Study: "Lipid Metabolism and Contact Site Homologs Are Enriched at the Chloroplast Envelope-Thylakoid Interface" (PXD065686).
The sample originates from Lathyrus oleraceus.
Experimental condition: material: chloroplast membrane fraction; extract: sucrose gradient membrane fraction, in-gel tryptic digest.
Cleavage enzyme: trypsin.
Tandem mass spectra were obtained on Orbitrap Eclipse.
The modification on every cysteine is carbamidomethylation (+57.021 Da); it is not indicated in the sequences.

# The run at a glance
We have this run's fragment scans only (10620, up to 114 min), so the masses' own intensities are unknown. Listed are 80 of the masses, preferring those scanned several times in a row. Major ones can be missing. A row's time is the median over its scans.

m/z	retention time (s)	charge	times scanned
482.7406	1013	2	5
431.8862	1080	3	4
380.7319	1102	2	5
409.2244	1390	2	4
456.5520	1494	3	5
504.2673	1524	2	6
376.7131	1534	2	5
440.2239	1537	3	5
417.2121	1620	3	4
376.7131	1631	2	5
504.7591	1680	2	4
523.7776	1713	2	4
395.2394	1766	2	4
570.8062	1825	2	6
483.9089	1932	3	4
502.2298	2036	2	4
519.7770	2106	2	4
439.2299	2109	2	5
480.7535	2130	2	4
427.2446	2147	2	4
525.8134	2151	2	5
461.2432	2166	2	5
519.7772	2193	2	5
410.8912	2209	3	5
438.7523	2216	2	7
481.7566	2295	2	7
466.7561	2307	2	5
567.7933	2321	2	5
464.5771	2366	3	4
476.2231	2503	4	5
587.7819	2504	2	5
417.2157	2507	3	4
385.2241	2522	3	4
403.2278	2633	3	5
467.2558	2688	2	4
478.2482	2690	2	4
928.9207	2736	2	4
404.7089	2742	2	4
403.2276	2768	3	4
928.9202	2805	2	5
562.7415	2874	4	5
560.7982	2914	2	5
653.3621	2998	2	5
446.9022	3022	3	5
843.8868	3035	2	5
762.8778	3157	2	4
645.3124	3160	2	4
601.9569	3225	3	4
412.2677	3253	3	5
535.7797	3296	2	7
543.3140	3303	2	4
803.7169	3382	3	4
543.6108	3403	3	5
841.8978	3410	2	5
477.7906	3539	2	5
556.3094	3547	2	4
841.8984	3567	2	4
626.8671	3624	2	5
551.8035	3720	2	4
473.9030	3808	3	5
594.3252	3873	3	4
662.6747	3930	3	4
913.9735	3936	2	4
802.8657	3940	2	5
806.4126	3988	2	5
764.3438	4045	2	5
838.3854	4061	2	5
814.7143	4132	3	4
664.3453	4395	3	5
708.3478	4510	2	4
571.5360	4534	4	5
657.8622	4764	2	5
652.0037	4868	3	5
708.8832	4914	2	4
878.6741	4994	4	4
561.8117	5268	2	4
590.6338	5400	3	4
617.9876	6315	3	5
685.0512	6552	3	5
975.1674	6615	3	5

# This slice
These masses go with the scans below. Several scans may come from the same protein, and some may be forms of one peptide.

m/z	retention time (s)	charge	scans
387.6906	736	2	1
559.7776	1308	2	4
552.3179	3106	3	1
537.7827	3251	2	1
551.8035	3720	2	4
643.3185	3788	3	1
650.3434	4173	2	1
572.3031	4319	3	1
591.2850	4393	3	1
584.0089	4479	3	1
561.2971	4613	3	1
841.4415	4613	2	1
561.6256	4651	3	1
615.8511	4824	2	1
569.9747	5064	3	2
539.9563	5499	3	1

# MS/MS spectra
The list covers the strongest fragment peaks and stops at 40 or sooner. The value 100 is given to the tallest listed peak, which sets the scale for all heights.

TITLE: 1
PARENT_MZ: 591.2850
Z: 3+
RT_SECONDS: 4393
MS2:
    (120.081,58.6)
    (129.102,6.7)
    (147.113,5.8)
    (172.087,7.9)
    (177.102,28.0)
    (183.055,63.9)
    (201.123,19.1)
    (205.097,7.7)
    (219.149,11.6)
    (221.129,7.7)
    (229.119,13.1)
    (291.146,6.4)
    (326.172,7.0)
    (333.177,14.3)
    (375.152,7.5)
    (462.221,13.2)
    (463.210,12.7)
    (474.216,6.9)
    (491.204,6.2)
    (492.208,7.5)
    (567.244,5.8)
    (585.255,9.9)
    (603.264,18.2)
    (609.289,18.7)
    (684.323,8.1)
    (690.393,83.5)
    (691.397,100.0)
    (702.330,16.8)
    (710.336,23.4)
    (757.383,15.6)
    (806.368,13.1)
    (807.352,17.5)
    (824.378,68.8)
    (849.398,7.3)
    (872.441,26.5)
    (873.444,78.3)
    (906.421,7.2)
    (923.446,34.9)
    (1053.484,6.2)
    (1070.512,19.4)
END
Hits:
* VESTGEVFVNTFEGEK (high)
Ion assignments:
ion	m/z
imm(F)	120.08
y1-H2O	129.10
y1	147.11
a2	201.12
b2	229.12
y3	333.18
internal ESTG	375.15
y4	462.22
b5	474.22
internal NTFE	492.21
b6-H2O	585.26
b6	603.26
y5	609.29
b7-H2O	684.32
b7	702.33
y6	710.34
y7-H2O	806.37
y7-NH3	807.35
y7	824.38
b8	849.40
y8-NH3	906.42
y8	923.45
y9-NH3	1053.48
y9	1070.51

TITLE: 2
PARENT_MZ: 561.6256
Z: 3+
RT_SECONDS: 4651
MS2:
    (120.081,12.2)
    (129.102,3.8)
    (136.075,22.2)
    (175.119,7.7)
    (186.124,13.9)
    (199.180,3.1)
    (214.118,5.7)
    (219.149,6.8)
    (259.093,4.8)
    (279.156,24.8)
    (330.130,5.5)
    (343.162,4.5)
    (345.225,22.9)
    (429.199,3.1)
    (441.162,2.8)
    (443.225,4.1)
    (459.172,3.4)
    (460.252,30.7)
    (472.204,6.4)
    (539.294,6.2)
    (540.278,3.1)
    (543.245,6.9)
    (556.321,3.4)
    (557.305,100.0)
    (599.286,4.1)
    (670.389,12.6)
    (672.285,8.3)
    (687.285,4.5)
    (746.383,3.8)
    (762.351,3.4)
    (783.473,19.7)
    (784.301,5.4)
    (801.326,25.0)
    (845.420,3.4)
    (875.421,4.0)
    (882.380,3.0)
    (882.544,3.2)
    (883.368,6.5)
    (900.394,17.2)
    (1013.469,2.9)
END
Hits:
* NVEEAEEVILPN[+0.9840]GIR (high)
Ion assignments:
ion	m/z
y1	175.12
a2	186.12
b2	214.12
internal EE	259.09
y5++	279.16
internal EEA	330.13
b3	343.16
y3	345.23
internal VEEA	429.20
y4-NH3	443.23
internal EEAE	459.17
y4	460.25
b4	472.20
y5-NH3	540.28
b5	543.25
y5	557.31
y6	670.39
b6	672.29
y7	783.47
b7-NH3	784.30
b7	801.33
b8-H2O	882.38
y8	882.54
b8-NH3	883.37
b8	900.39

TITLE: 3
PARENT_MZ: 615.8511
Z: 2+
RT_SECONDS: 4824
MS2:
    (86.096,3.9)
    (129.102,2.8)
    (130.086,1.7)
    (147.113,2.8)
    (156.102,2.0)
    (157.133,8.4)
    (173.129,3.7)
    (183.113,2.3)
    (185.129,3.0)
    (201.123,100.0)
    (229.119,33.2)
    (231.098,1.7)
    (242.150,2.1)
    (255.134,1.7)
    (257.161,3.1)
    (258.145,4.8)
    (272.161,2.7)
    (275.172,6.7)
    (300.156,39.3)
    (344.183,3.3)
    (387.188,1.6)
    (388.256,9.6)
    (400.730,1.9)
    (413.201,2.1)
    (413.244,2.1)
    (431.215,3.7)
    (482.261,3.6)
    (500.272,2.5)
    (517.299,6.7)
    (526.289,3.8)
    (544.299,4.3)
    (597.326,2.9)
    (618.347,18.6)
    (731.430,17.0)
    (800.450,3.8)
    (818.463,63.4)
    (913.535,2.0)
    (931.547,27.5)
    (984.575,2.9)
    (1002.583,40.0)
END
Hits:
* DIALSLTELQK (high)
Ion assignments:
ion	m/z
imm(L/I)	86.10
y1-H2O	129.10
y1-NH3	130.09
y1	147.11
internal IA-CO	157.13
internal IA	185.13
a2	201.12
b2	229.12
internal TE	231.10
internal LQ	242.15
y2-H2O	257.16
y2-NH3	258.15
a3	272.16
y2	275.17
b3	300.16
internal LTE	344.18
y3	388.26
y7-H2O++	400.73
b4	413.24
internal SLTE	431.22
b5-H2O	482.26
b5	500.27
y4	517.30
y5	618.35
y6	731.43
y7-H2O	800.45
y7	818.46
y8-H2O	913.54
y8	931.55
y9-H2O	984.58
y9	1002.58

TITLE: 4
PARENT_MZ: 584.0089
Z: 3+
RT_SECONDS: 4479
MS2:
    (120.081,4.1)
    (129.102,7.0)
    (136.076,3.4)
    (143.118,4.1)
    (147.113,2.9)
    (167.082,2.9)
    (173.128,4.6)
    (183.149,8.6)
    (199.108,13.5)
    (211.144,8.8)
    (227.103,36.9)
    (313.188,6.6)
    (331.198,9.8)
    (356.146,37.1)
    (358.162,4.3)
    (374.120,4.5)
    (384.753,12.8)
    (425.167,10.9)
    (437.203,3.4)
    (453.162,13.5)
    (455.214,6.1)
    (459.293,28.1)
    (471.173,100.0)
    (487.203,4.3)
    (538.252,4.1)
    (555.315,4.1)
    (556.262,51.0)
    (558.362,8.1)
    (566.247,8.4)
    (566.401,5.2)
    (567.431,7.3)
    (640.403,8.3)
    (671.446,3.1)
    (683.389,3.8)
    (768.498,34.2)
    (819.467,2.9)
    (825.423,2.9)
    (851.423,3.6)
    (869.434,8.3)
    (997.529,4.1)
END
Hits:
* LGVDGIQEGIPLVPSKK (fairly high)
Ion assignments:
ion	m/z
y1-H2O	129.10
a2	143.12
y1	147.11
internal PSK	313.19
y7++	384.75
y4	459.29
b6	555.32
y5	558.36
y6	671.45
y7	768.50
b9-H2O	851.42
b9	869.43

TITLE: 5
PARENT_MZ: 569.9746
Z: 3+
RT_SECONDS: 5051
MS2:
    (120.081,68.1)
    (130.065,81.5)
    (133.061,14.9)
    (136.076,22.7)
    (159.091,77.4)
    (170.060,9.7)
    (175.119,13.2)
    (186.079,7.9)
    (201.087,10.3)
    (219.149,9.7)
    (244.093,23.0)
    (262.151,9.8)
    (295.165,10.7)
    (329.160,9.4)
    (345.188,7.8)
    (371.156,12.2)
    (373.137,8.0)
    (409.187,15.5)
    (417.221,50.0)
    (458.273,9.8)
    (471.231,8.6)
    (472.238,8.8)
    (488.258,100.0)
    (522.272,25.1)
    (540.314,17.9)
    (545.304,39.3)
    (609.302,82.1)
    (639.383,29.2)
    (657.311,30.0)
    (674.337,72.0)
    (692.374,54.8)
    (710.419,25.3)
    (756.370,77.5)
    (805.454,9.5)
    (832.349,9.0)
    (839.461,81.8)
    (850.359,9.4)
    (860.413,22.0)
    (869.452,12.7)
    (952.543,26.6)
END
Hits:
* KTNPVVAEIFSLM[+15.9949]SR (high)
Ion assignments:
ion	m/z
imm(F)	120.08
y1	175.12
y2	262.15
y3-CH4SO	345.19
y3	409.19
y4-CH4SO	458.27
y4	522.27
b5	540.31
y5-CH4SO	545.30
y5	609.30
b6	639.38
y6-CH4SO	692.37
b7	710.42
y6	756.37
y7-CH4SO	805.45
b8	839.46
y7	869.45
b9	952.54

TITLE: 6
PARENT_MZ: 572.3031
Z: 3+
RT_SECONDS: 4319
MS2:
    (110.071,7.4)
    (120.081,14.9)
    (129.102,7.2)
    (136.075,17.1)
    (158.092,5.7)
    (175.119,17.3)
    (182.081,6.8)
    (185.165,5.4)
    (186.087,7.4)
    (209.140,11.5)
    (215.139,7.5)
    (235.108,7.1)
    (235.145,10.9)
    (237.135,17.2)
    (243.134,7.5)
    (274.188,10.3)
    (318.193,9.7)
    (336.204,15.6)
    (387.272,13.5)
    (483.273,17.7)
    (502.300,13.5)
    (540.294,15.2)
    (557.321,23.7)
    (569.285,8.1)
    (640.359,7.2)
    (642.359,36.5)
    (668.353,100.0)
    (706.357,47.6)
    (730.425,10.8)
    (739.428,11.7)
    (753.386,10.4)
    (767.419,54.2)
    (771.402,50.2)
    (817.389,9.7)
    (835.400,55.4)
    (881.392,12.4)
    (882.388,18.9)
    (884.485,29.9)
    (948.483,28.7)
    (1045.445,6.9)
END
Hits:
* HVVFGQVLEGM[+15.9949]DIVR (high)
Ion assignments:
ion	m/z
imm(H)	110.07
imm(F)	120.08
y1-NH3	158.09
y1	175.12
internal GQ	186.09
a2	209.14
internal LE-CO	215.14
b2	237.14
internal LE	243.13
y2	274.19
b3-H2O	318.19
b3	336.20
y3	387.27
b4	483.27
y4	502.30
b5	540.29
a6	640.36
y6-CH4SO	642.36
b6	668.35
y6	706.36
a7	739.43
b7	767.42
y7-CH4SO	771.40
y7-H2O	817.39
y7	835.40
y8-CH4SO	884.49
y8	948.48

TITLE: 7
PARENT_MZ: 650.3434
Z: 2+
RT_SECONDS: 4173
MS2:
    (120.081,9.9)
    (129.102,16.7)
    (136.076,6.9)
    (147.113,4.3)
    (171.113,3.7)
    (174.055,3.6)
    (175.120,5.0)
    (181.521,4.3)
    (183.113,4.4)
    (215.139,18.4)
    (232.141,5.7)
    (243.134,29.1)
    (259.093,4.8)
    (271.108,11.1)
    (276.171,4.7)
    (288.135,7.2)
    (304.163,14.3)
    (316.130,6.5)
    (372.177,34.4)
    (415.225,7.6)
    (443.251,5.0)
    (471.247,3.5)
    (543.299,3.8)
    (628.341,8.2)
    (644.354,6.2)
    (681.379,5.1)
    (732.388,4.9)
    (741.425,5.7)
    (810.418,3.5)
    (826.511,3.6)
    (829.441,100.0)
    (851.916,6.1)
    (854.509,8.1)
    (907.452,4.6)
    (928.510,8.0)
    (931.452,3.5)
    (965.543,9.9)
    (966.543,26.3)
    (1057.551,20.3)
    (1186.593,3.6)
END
Hits:
* IEEVPSLLDER (high)
Ion assignments:
ion	m/z
y1	175.12
a2	215.14
b2	243.13
internal EE	259.09
y2	304.16
b3	372.18
y7++	415.23
a4	443.25
b4	471.25
y6	732.39
y7	829.44
y8	928.51
y9	1057.55
y10	1186.59

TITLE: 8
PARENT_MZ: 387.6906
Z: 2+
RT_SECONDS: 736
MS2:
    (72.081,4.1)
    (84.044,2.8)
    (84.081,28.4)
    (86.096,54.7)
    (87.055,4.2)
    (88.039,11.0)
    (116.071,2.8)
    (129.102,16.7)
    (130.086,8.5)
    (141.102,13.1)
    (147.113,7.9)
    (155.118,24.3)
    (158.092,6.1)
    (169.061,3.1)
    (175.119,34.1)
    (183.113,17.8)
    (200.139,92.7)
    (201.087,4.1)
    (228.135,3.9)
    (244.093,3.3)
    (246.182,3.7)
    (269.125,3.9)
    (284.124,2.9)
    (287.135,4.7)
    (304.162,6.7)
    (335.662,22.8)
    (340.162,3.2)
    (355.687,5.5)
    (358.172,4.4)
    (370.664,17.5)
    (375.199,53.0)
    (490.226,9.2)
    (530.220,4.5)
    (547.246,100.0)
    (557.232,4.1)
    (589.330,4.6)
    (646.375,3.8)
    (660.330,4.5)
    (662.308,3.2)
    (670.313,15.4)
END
Hits:
* NIGDAER (high)
Ion assignments:
ion	m/z
imm(E-H2O)	84.04
imm(L/I)	86.10
a1	87.06
imm(D)	88.04
y1-NH3	158.09
y1	175.12
a2	200.14
internal AE	201.09
b2	228.14
internal GDA	244.09
y2-NH3	287.14
y2	304.16
y3-NH3	358.17
y3	375.20
y4	490.23
y5-NH3	530.22
y5	547.25
y6	660.33

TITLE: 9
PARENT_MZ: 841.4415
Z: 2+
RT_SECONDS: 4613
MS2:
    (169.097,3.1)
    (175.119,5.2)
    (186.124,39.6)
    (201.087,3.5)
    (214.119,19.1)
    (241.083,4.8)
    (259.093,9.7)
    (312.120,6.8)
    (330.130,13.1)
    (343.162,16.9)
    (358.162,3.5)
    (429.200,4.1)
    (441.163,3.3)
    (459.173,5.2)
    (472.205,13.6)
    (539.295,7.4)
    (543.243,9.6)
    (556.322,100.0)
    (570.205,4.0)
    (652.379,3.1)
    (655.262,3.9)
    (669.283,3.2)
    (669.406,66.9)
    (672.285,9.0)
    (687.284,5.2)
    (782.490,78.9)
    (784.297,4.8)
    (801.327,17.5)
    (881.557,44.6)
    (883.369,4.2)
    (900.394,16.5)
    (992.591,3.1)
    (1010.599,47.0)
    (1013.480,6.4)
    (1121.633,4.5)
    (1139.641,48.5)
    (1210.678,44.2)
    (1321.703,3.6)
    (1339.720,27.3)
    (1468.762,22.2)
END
Against scan 2, the neutral mass is about 0.99 Da lighter. The peaks in common include that scan's b2, b3, b4, b5, b6, b7, b8 and y1. Shifted by that mass: that scan's y5 to 556.32, y6 to 669.41, y7 to 782.49, y8 to 881.56.
Hits:
* NVEEAEEVILPNGIR (high)
Ion assignments:
ion	m/z
y1	175.12
a2	186.12
internal EA	201.09
b2	214.12
internal EE-H2O	241.08
internal EE	259.09
internal EEA-H2O	312.12
internal EEA	330.13
b3	343.16
internal VEE	358.16
internal VEEA	429.20
internal EEAE	459.17
b4	472.21
y5-NH3	539.30
b5	543.24
y5	556.32
y6-NH3	652.38
b6-NH3	655.26
y6	669.41
b6	672.29
y7	782.49
b7-NH3	784.30
b7	801.33
y8	881.56
b8-NH3	883.37
b8	900.39
y9-H2O	992.59
y9	1010.60
b9	1013.48
y10-H2O	1121.63
y10	1139.64
y11	1210.68
y12-H2O	1321.70
y12	1339.72
y13	1468.76

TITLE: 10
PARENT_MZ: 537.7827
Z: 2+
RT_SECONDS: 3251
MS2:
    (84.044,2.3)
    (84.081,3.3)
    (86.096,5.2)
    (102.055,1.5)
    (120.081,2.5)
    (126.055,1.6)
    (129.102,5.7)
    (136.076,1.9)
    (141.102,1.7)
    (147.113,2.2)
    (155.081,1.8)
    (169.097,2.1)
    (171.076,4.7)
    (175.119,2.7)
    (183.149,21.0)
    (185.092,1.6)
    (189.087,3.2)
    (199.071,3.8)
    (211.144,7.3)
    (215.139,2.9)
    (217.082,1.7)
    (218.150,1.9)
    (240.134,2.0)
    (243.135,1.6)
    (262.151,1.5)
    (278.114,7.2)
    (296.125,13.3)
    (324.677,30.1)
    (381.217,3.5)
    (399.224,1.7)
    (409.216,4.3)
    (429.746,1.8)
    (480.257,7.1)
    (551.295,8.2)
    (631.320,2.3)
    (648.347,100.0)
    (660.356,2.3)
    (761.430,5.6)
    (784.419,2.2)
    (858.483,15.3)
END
Hits:
* ESPLPAAFSR (high)
Ion assignments:
ion	m/z
imm(E-H2O)	84.04
imm(L/I)	86.10
a1	102.06
imm(F)	120.08
internal PA-CO	141.10
internal PA	169.10
y1	175.12
internal PL-CO	183.15
internal SP	185.09
a2	189.09
b2-H2O	199.07
internal PL	211.14
b2	217.08
internal PAA	240.13
y2	262.15
b3-H2O	296.13
y6++	324.68
y7++	381.22
y3	409.22
y8++	429.75
y4	480.26
y5	551.30
y6-NH3	631.32
y6	648.35
y7	761.43
y8	858.48

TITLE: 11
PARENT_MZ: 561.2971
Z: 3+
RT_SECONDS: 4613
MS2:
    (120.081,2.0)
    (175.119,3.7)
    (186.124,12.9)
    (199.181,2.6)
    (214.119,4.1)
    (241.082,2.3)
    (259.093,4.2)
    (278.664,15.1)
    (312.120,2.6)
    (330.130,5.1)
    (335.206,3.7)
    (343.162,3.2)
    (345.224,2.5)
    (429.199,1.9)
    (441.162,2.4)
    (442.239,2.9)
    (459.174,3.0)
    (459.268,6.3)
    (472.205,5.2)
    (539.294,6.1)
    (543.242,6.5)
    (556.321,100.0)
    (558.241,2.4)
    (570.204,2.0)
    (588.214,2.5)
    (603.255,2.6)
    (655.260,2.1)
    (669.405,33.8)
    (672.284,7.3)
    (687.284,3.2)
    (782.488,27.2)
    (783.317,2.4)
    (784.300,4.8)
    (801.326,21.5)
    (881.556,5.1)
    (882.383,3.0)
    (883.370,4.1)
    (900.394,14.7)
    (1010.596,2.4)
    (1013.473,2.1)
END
The same neutral mass as scan 9, at another charge and at about the same time. Recurring here: scan 9's b8, b9, y1, y5, y6, y7, y8 and y9.
Hits:
* NVEEAEEVILPNGIR (high)
Ion assignments:
ion	m/z
y1	175.12
a2	186.12
b2	214.12
internal EE-H2O	241.08
internal EE	259.09
y5++	278.66
internal EEA-H2O	312.12
internal EEA	330.13
y6++	335.21
b3	343.16
y3	345.22
internal VEEA	429.20
y4-NH3	442.24
internal EEAE	459.17
y4	459.27
b4	472.21
y5-NH3	539.29
b5	543.24
y5	556.32
b6-NH3	655.26
y6	669.41
b6	672.28
y7	782.49
b7-H2O	783.32
b7-NH3	784.30
b7	801.33
y8	881.56
b8-H2O	882.38
b8-NH3	883.37
b8	900.39
y9	1010.60
b9	1013.47

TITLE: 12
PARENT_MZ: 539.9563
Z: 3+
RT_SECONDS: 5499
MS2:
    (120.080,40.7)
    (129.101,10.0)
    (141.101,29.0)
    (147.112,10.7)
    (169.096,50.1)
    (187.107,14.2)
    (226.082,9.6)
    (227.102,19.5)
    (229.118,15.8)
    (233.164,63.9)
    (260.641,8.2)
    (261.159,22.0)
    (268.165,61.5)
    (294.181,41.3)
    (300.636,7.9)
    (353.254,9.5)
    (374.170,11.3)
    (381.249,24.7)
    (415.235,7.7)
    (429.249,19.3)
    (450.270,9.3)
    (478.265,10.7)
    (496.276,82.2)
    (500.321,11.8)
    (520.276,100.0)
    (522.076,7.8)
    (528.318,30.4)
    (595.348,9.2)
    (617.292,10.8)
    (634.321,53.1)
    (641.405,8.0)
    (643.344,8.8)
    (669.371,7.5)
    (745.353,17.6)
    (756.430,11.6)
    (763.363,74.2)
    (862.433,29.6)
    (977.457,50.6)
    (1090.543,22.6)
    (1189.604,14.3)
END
Hits:
* IFPAVLDVENPEFK (high)
Ion assignments:
ion	m/z
imm(F)	120.08
y1-H2O	129.10
internal PA-CO	141.10
y1	147.11
internal PA	169.10
internal PE	227.10
internal LD	229.12
a2	233.16
y4++	260.64
b2	261.16
internal PAV	268.17
y2	294.18
internal PEF	374.17
internal PAVL	381.25
internal FPAV	415.24
b4	429.25
internal PAVLD	496.28
a5	500.32
y4	520.28
b5	528.32
internal PAVLDV	595.35
y5-NH3	617.29
y5	634.32
b6	641.41
y6-H2O	745.35
b7	756.43
y6	763.36
y7	862.43
y8	977.46
y9	1090.54
y10	1189.60

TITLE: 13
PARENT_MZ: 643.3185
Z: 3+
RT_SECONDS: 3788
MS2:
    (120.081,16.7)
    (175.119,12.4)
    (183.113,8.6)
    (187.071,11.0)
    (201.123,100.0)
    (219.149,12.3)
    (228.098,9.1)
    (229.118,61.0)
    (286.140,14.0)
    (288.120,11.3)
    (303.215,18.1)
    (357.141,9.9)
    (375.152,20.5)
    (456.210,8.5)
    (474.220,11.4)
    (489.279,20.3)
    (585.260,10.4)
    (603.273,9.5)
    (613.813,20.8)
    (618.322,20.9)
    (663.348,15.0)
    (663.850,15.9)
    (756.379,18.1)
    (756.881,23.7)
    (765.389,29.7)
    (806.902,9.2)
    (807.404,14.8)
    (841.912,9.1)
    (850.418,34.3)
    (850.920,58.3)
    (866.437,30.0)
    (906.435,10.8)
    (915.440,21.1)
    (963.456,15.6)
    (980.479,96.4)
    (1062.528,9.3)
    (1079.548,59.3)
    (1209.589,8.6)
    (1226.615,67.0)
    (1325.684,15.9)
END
Against scan 1, this peptide measures about 156.10 Da heavier. Recurring here: that scan's b2 and b5. Moved by the same mass: that scan's y1 to 303.22 (y2 here), y3 to 489.28 (y4 here), y4 to 618.32 (y5 here), y5 to 765.39 (y6 here), y6 to 866.44 (y7 here).
Hits:
* VESTGEVFVNTFEGEKR (high)
Ion assignments:
ion	m/z
imm(F)	120.08
y1	175.12
internal GE	187.07
a2	201.12
b2	229.12
internal GEV	286.14
internal TGE	288.12
y2	303.22
internal ESTG	375.15
b5-H2O	456.21
b5	474.22
y4	489.28
y10++	613.81
y5	618.32
y11++	663.35
y11++ isotope	663.85
y13++	756.38
y13++ isotope	756.88
y6	765.39
y14++	806.90
y14++ isotope	807.40
y15-NH3++	841.91
y15++	850.42
y15++ isotope	850.92
y7	866.44
y16-NH3++	906.44
y8-NH3	963.46
y8	980.48
y9	1079.55
y10-NH3	1209.59
y10	1226.62
y11	1325.68

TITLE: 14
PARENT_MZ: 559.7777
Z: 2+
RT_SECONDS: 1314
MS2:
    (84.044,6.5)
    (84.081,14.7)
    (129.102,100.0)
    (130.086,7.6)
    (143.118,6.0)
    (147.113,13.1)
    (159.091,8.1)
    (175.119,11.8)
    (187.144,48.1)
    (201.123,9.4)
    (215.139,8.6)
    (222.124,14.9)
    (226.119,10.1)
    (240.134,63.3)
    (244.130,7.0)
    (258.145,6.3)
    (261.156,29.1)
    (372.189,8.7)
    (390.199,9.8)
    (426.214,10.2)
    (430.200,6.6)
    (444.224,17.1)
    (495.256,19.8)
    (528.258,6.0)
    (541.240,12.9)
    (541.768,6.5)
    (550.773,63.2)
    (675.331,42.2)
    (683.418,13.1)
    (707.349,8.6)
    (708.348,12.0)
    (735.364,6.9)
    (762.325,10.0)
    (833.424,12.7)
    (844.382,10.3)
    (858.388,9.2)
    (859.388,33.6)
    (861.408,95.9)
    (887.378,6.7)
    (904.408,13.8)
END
Hits:
* EKWDGLENK (high)
Ion assignments:
ion	m/z
imm(E-H2O)	84.04
imm(K-NH3)	84.08
y1-H2O	129.10
y1-NH3	130.09
y1	147.11
imm(W)	159.09
b2-H2O	240.13
y2-NH3	244.13
b2	258.15
y2	261.16
y3-H2O	372.19
y3	390.20
b3-H2O	426.21
b3	444.22
y8++	495.26
b4-H2O	541.24
prec-H2O++	550.77
y6	675.33
y7-NH3	844.38
y7	861.41

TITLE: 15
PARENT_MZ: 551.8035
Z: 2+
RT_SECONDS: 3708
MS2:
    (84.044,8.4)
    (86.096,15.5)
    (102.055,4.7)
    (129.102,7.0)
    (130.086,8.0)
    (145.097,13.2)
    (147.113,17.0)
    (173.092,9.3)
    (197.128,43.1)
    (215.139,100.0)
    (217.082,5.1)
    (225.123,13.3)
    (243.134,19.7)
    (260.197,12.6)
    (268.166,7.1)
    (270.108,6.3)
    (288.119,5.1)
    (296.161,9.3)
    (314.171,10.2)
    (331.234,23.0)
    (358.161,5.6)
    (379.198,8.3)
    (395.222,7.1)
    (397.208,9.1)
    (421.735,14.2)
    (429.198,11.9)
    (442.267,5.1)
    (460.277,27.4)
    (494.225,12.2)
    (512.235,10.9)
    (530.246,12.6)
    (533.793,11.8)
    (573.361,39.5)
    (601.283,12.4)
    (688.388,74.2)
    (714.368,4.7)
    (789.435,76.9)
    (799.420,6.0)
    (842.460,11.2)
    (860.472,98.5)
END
Hits:
* ELATDIEALK (high)
Ion assignments:
ion	m/z
imm(E-H2O)	84.04
imm(L/I)	86.10
a1	102.06
y1-H2O	129.10
y1-NH3	130.09
internal AT-CO	145.10
y1	147.11
internal AT	173.09
a2	215.14
internal TD	217.08
b2-H2O	225.12
b2	243.13
y2	260.20
internal ATD-H2O	270.11
internal ATD	288.12
b3-H2O	296.16
b3	314.17
y3	331.23
internal DIE	358.16
y7++	395.22
b4-H2O	397.21
y8-H2O++	421.74
internal DIEA	429.20
y4-H2O	442.27
y4	460.28
b5-H2O	512.24
b5	530.25
y5	573.36
y6	688.39
y7	789.44
y8-H2O	842.46
y8	860.47

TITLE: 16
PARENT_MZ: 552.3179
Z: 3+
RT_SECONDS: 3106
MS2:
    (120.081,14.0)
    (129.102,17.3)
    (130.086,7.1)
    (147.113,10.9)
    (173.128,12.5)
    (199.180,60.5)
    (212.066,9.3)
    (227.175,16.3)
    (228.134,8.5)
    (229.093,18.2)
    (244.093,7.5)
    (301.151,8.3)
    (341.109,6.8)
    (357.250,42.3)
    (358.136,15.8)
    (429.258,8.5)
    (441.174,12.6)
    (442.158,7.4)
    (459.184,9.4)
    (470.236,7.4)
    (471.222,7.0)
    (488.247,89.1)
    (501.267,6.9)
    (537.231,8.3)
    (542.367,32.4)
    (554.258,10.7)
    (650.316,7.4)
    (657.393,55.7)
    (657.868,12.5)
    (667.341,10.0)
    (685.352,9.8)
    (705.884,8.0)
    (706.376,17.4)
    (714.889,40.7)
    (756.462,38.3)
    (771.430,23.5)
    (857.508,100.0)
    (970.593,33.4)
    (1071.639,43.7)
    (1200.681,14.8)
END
Hits:
* ILNNETITVDGKPIK (high)
Ion assignments:
ion	m/z
y1-H2O	129.10
y1-NH3	130.09
y1	147.11
a2	199.18
b2	227.18
internal LN	228.13
internal NN	229.09
internal NE	244.09
internal DGK	301.15
y3	357.25
internal NNE	358.14
y8++	429.26
internal NNET	459.18
internal LNNE	471.22
y5	542.37
y6	657.39
y12++	657.87
b6-H2O	667.34
b6	685.35
y13-H2O++	705.88
y13-NH3++	706.38
y13++	714.89
y7	756.46
y14++	771.43
y8	857.51
y9	970.59
y10	1071.64
y11	1200.68

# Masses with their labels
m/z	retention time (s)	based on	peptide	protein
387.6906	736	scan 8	NIGDAER	Uncharacterized protein (A0A9D5A003)
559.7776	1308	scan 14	EKWDGLENK	Cyanobacterial aminoacyl-tRNA synthetase CAAD domain-containing protein (A0A9D4XMP0)
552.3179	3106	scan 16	ILNNETITVDGKPIK	GAPB
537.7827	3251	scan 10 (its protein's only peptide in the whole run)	ESPLPAAFSR	Lycopene beta-cyclase (A0A9D4XF07) (rests on one peptide)
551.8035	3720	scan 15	ELATDIEALK	Cyanobacterial aminoacyl-tRNA synthetase CAAD domain-containing protein (A0A9D4XMP0)
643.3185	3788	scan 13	VESTGEVFVNTFEGEKR	peptidylprolyl isomerase (A0A9D4ZTX9)
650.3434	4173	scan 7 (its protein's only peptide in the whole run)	IEEVPSLLDER	Uncharacterized protein (A0A9D4XL04) (rests on one peptide)
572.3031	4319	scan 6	HVVFGQVLEGM[+15.9949]DIVR	Peptidyl-prolyl cis-trans isomerase (A0A9D5ABT5)
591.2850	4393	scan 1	VESTGEVFVNTFEGEK	peptidylprolyl isomerase (A0A9D4ZTX9)
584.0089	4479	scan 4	LGVDGIQEGIPLVPSKK	ACCA
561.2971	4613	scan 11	NVEEAEEVILPNGIR	peptidylprolyl isomerase (A0A9D4ZTX9)
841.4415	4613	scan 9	NVEEAEEVILPNGIR	peptidylprolyl isomerase (A0A9D4ZTX9)
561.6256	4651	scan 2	NVEEAEEVILPN[+0.9840]GIR	peptidylprolyl isomerase (A0A9D4ZTX9)
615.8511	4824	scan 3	DIALSLTELQK	ATP synthase subunit gamma, mitochondrial (A0A9D4X9X4)
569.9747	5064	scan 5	KTNPVVAEIFSLM[+15.9949]SR	magnesium-protoporphyrin IX monomethyl ester (oxidative) cyclase (A0A9D4XUV2)
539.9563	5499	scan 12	IFPAVLDVENPEFK	magnesium-protoporphyrin IX monomethyl ester (oxidative) cyclase (A0A9D4XUV2)

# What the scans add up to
- Scans 1, 2, 9, 11 and 13: 3 peptides of peptidylprolyl isomerase (KIW84_070097, A0A9D4ZTX9). These scans cover residues 125-139 and 165-181 of its 256 residues.
- Scans 5 and 12: 2 peptides of magnesium-protoporphyrin IX monomethyl ester (oxidative) cyclase (KIW84_032779, A0A9D4XUV2). These scans cover residues 154-168 and 325-338 of its 404 residues.
- Scans 14 and 15: 2 peptides of Cyanobacterial aminoacyl-tRNA synthetase CAAD domain-containing protein (KIW84_030197, A0A9D4XMP0). These scans cover residues 126-134 and 192-201 of its 208 residues.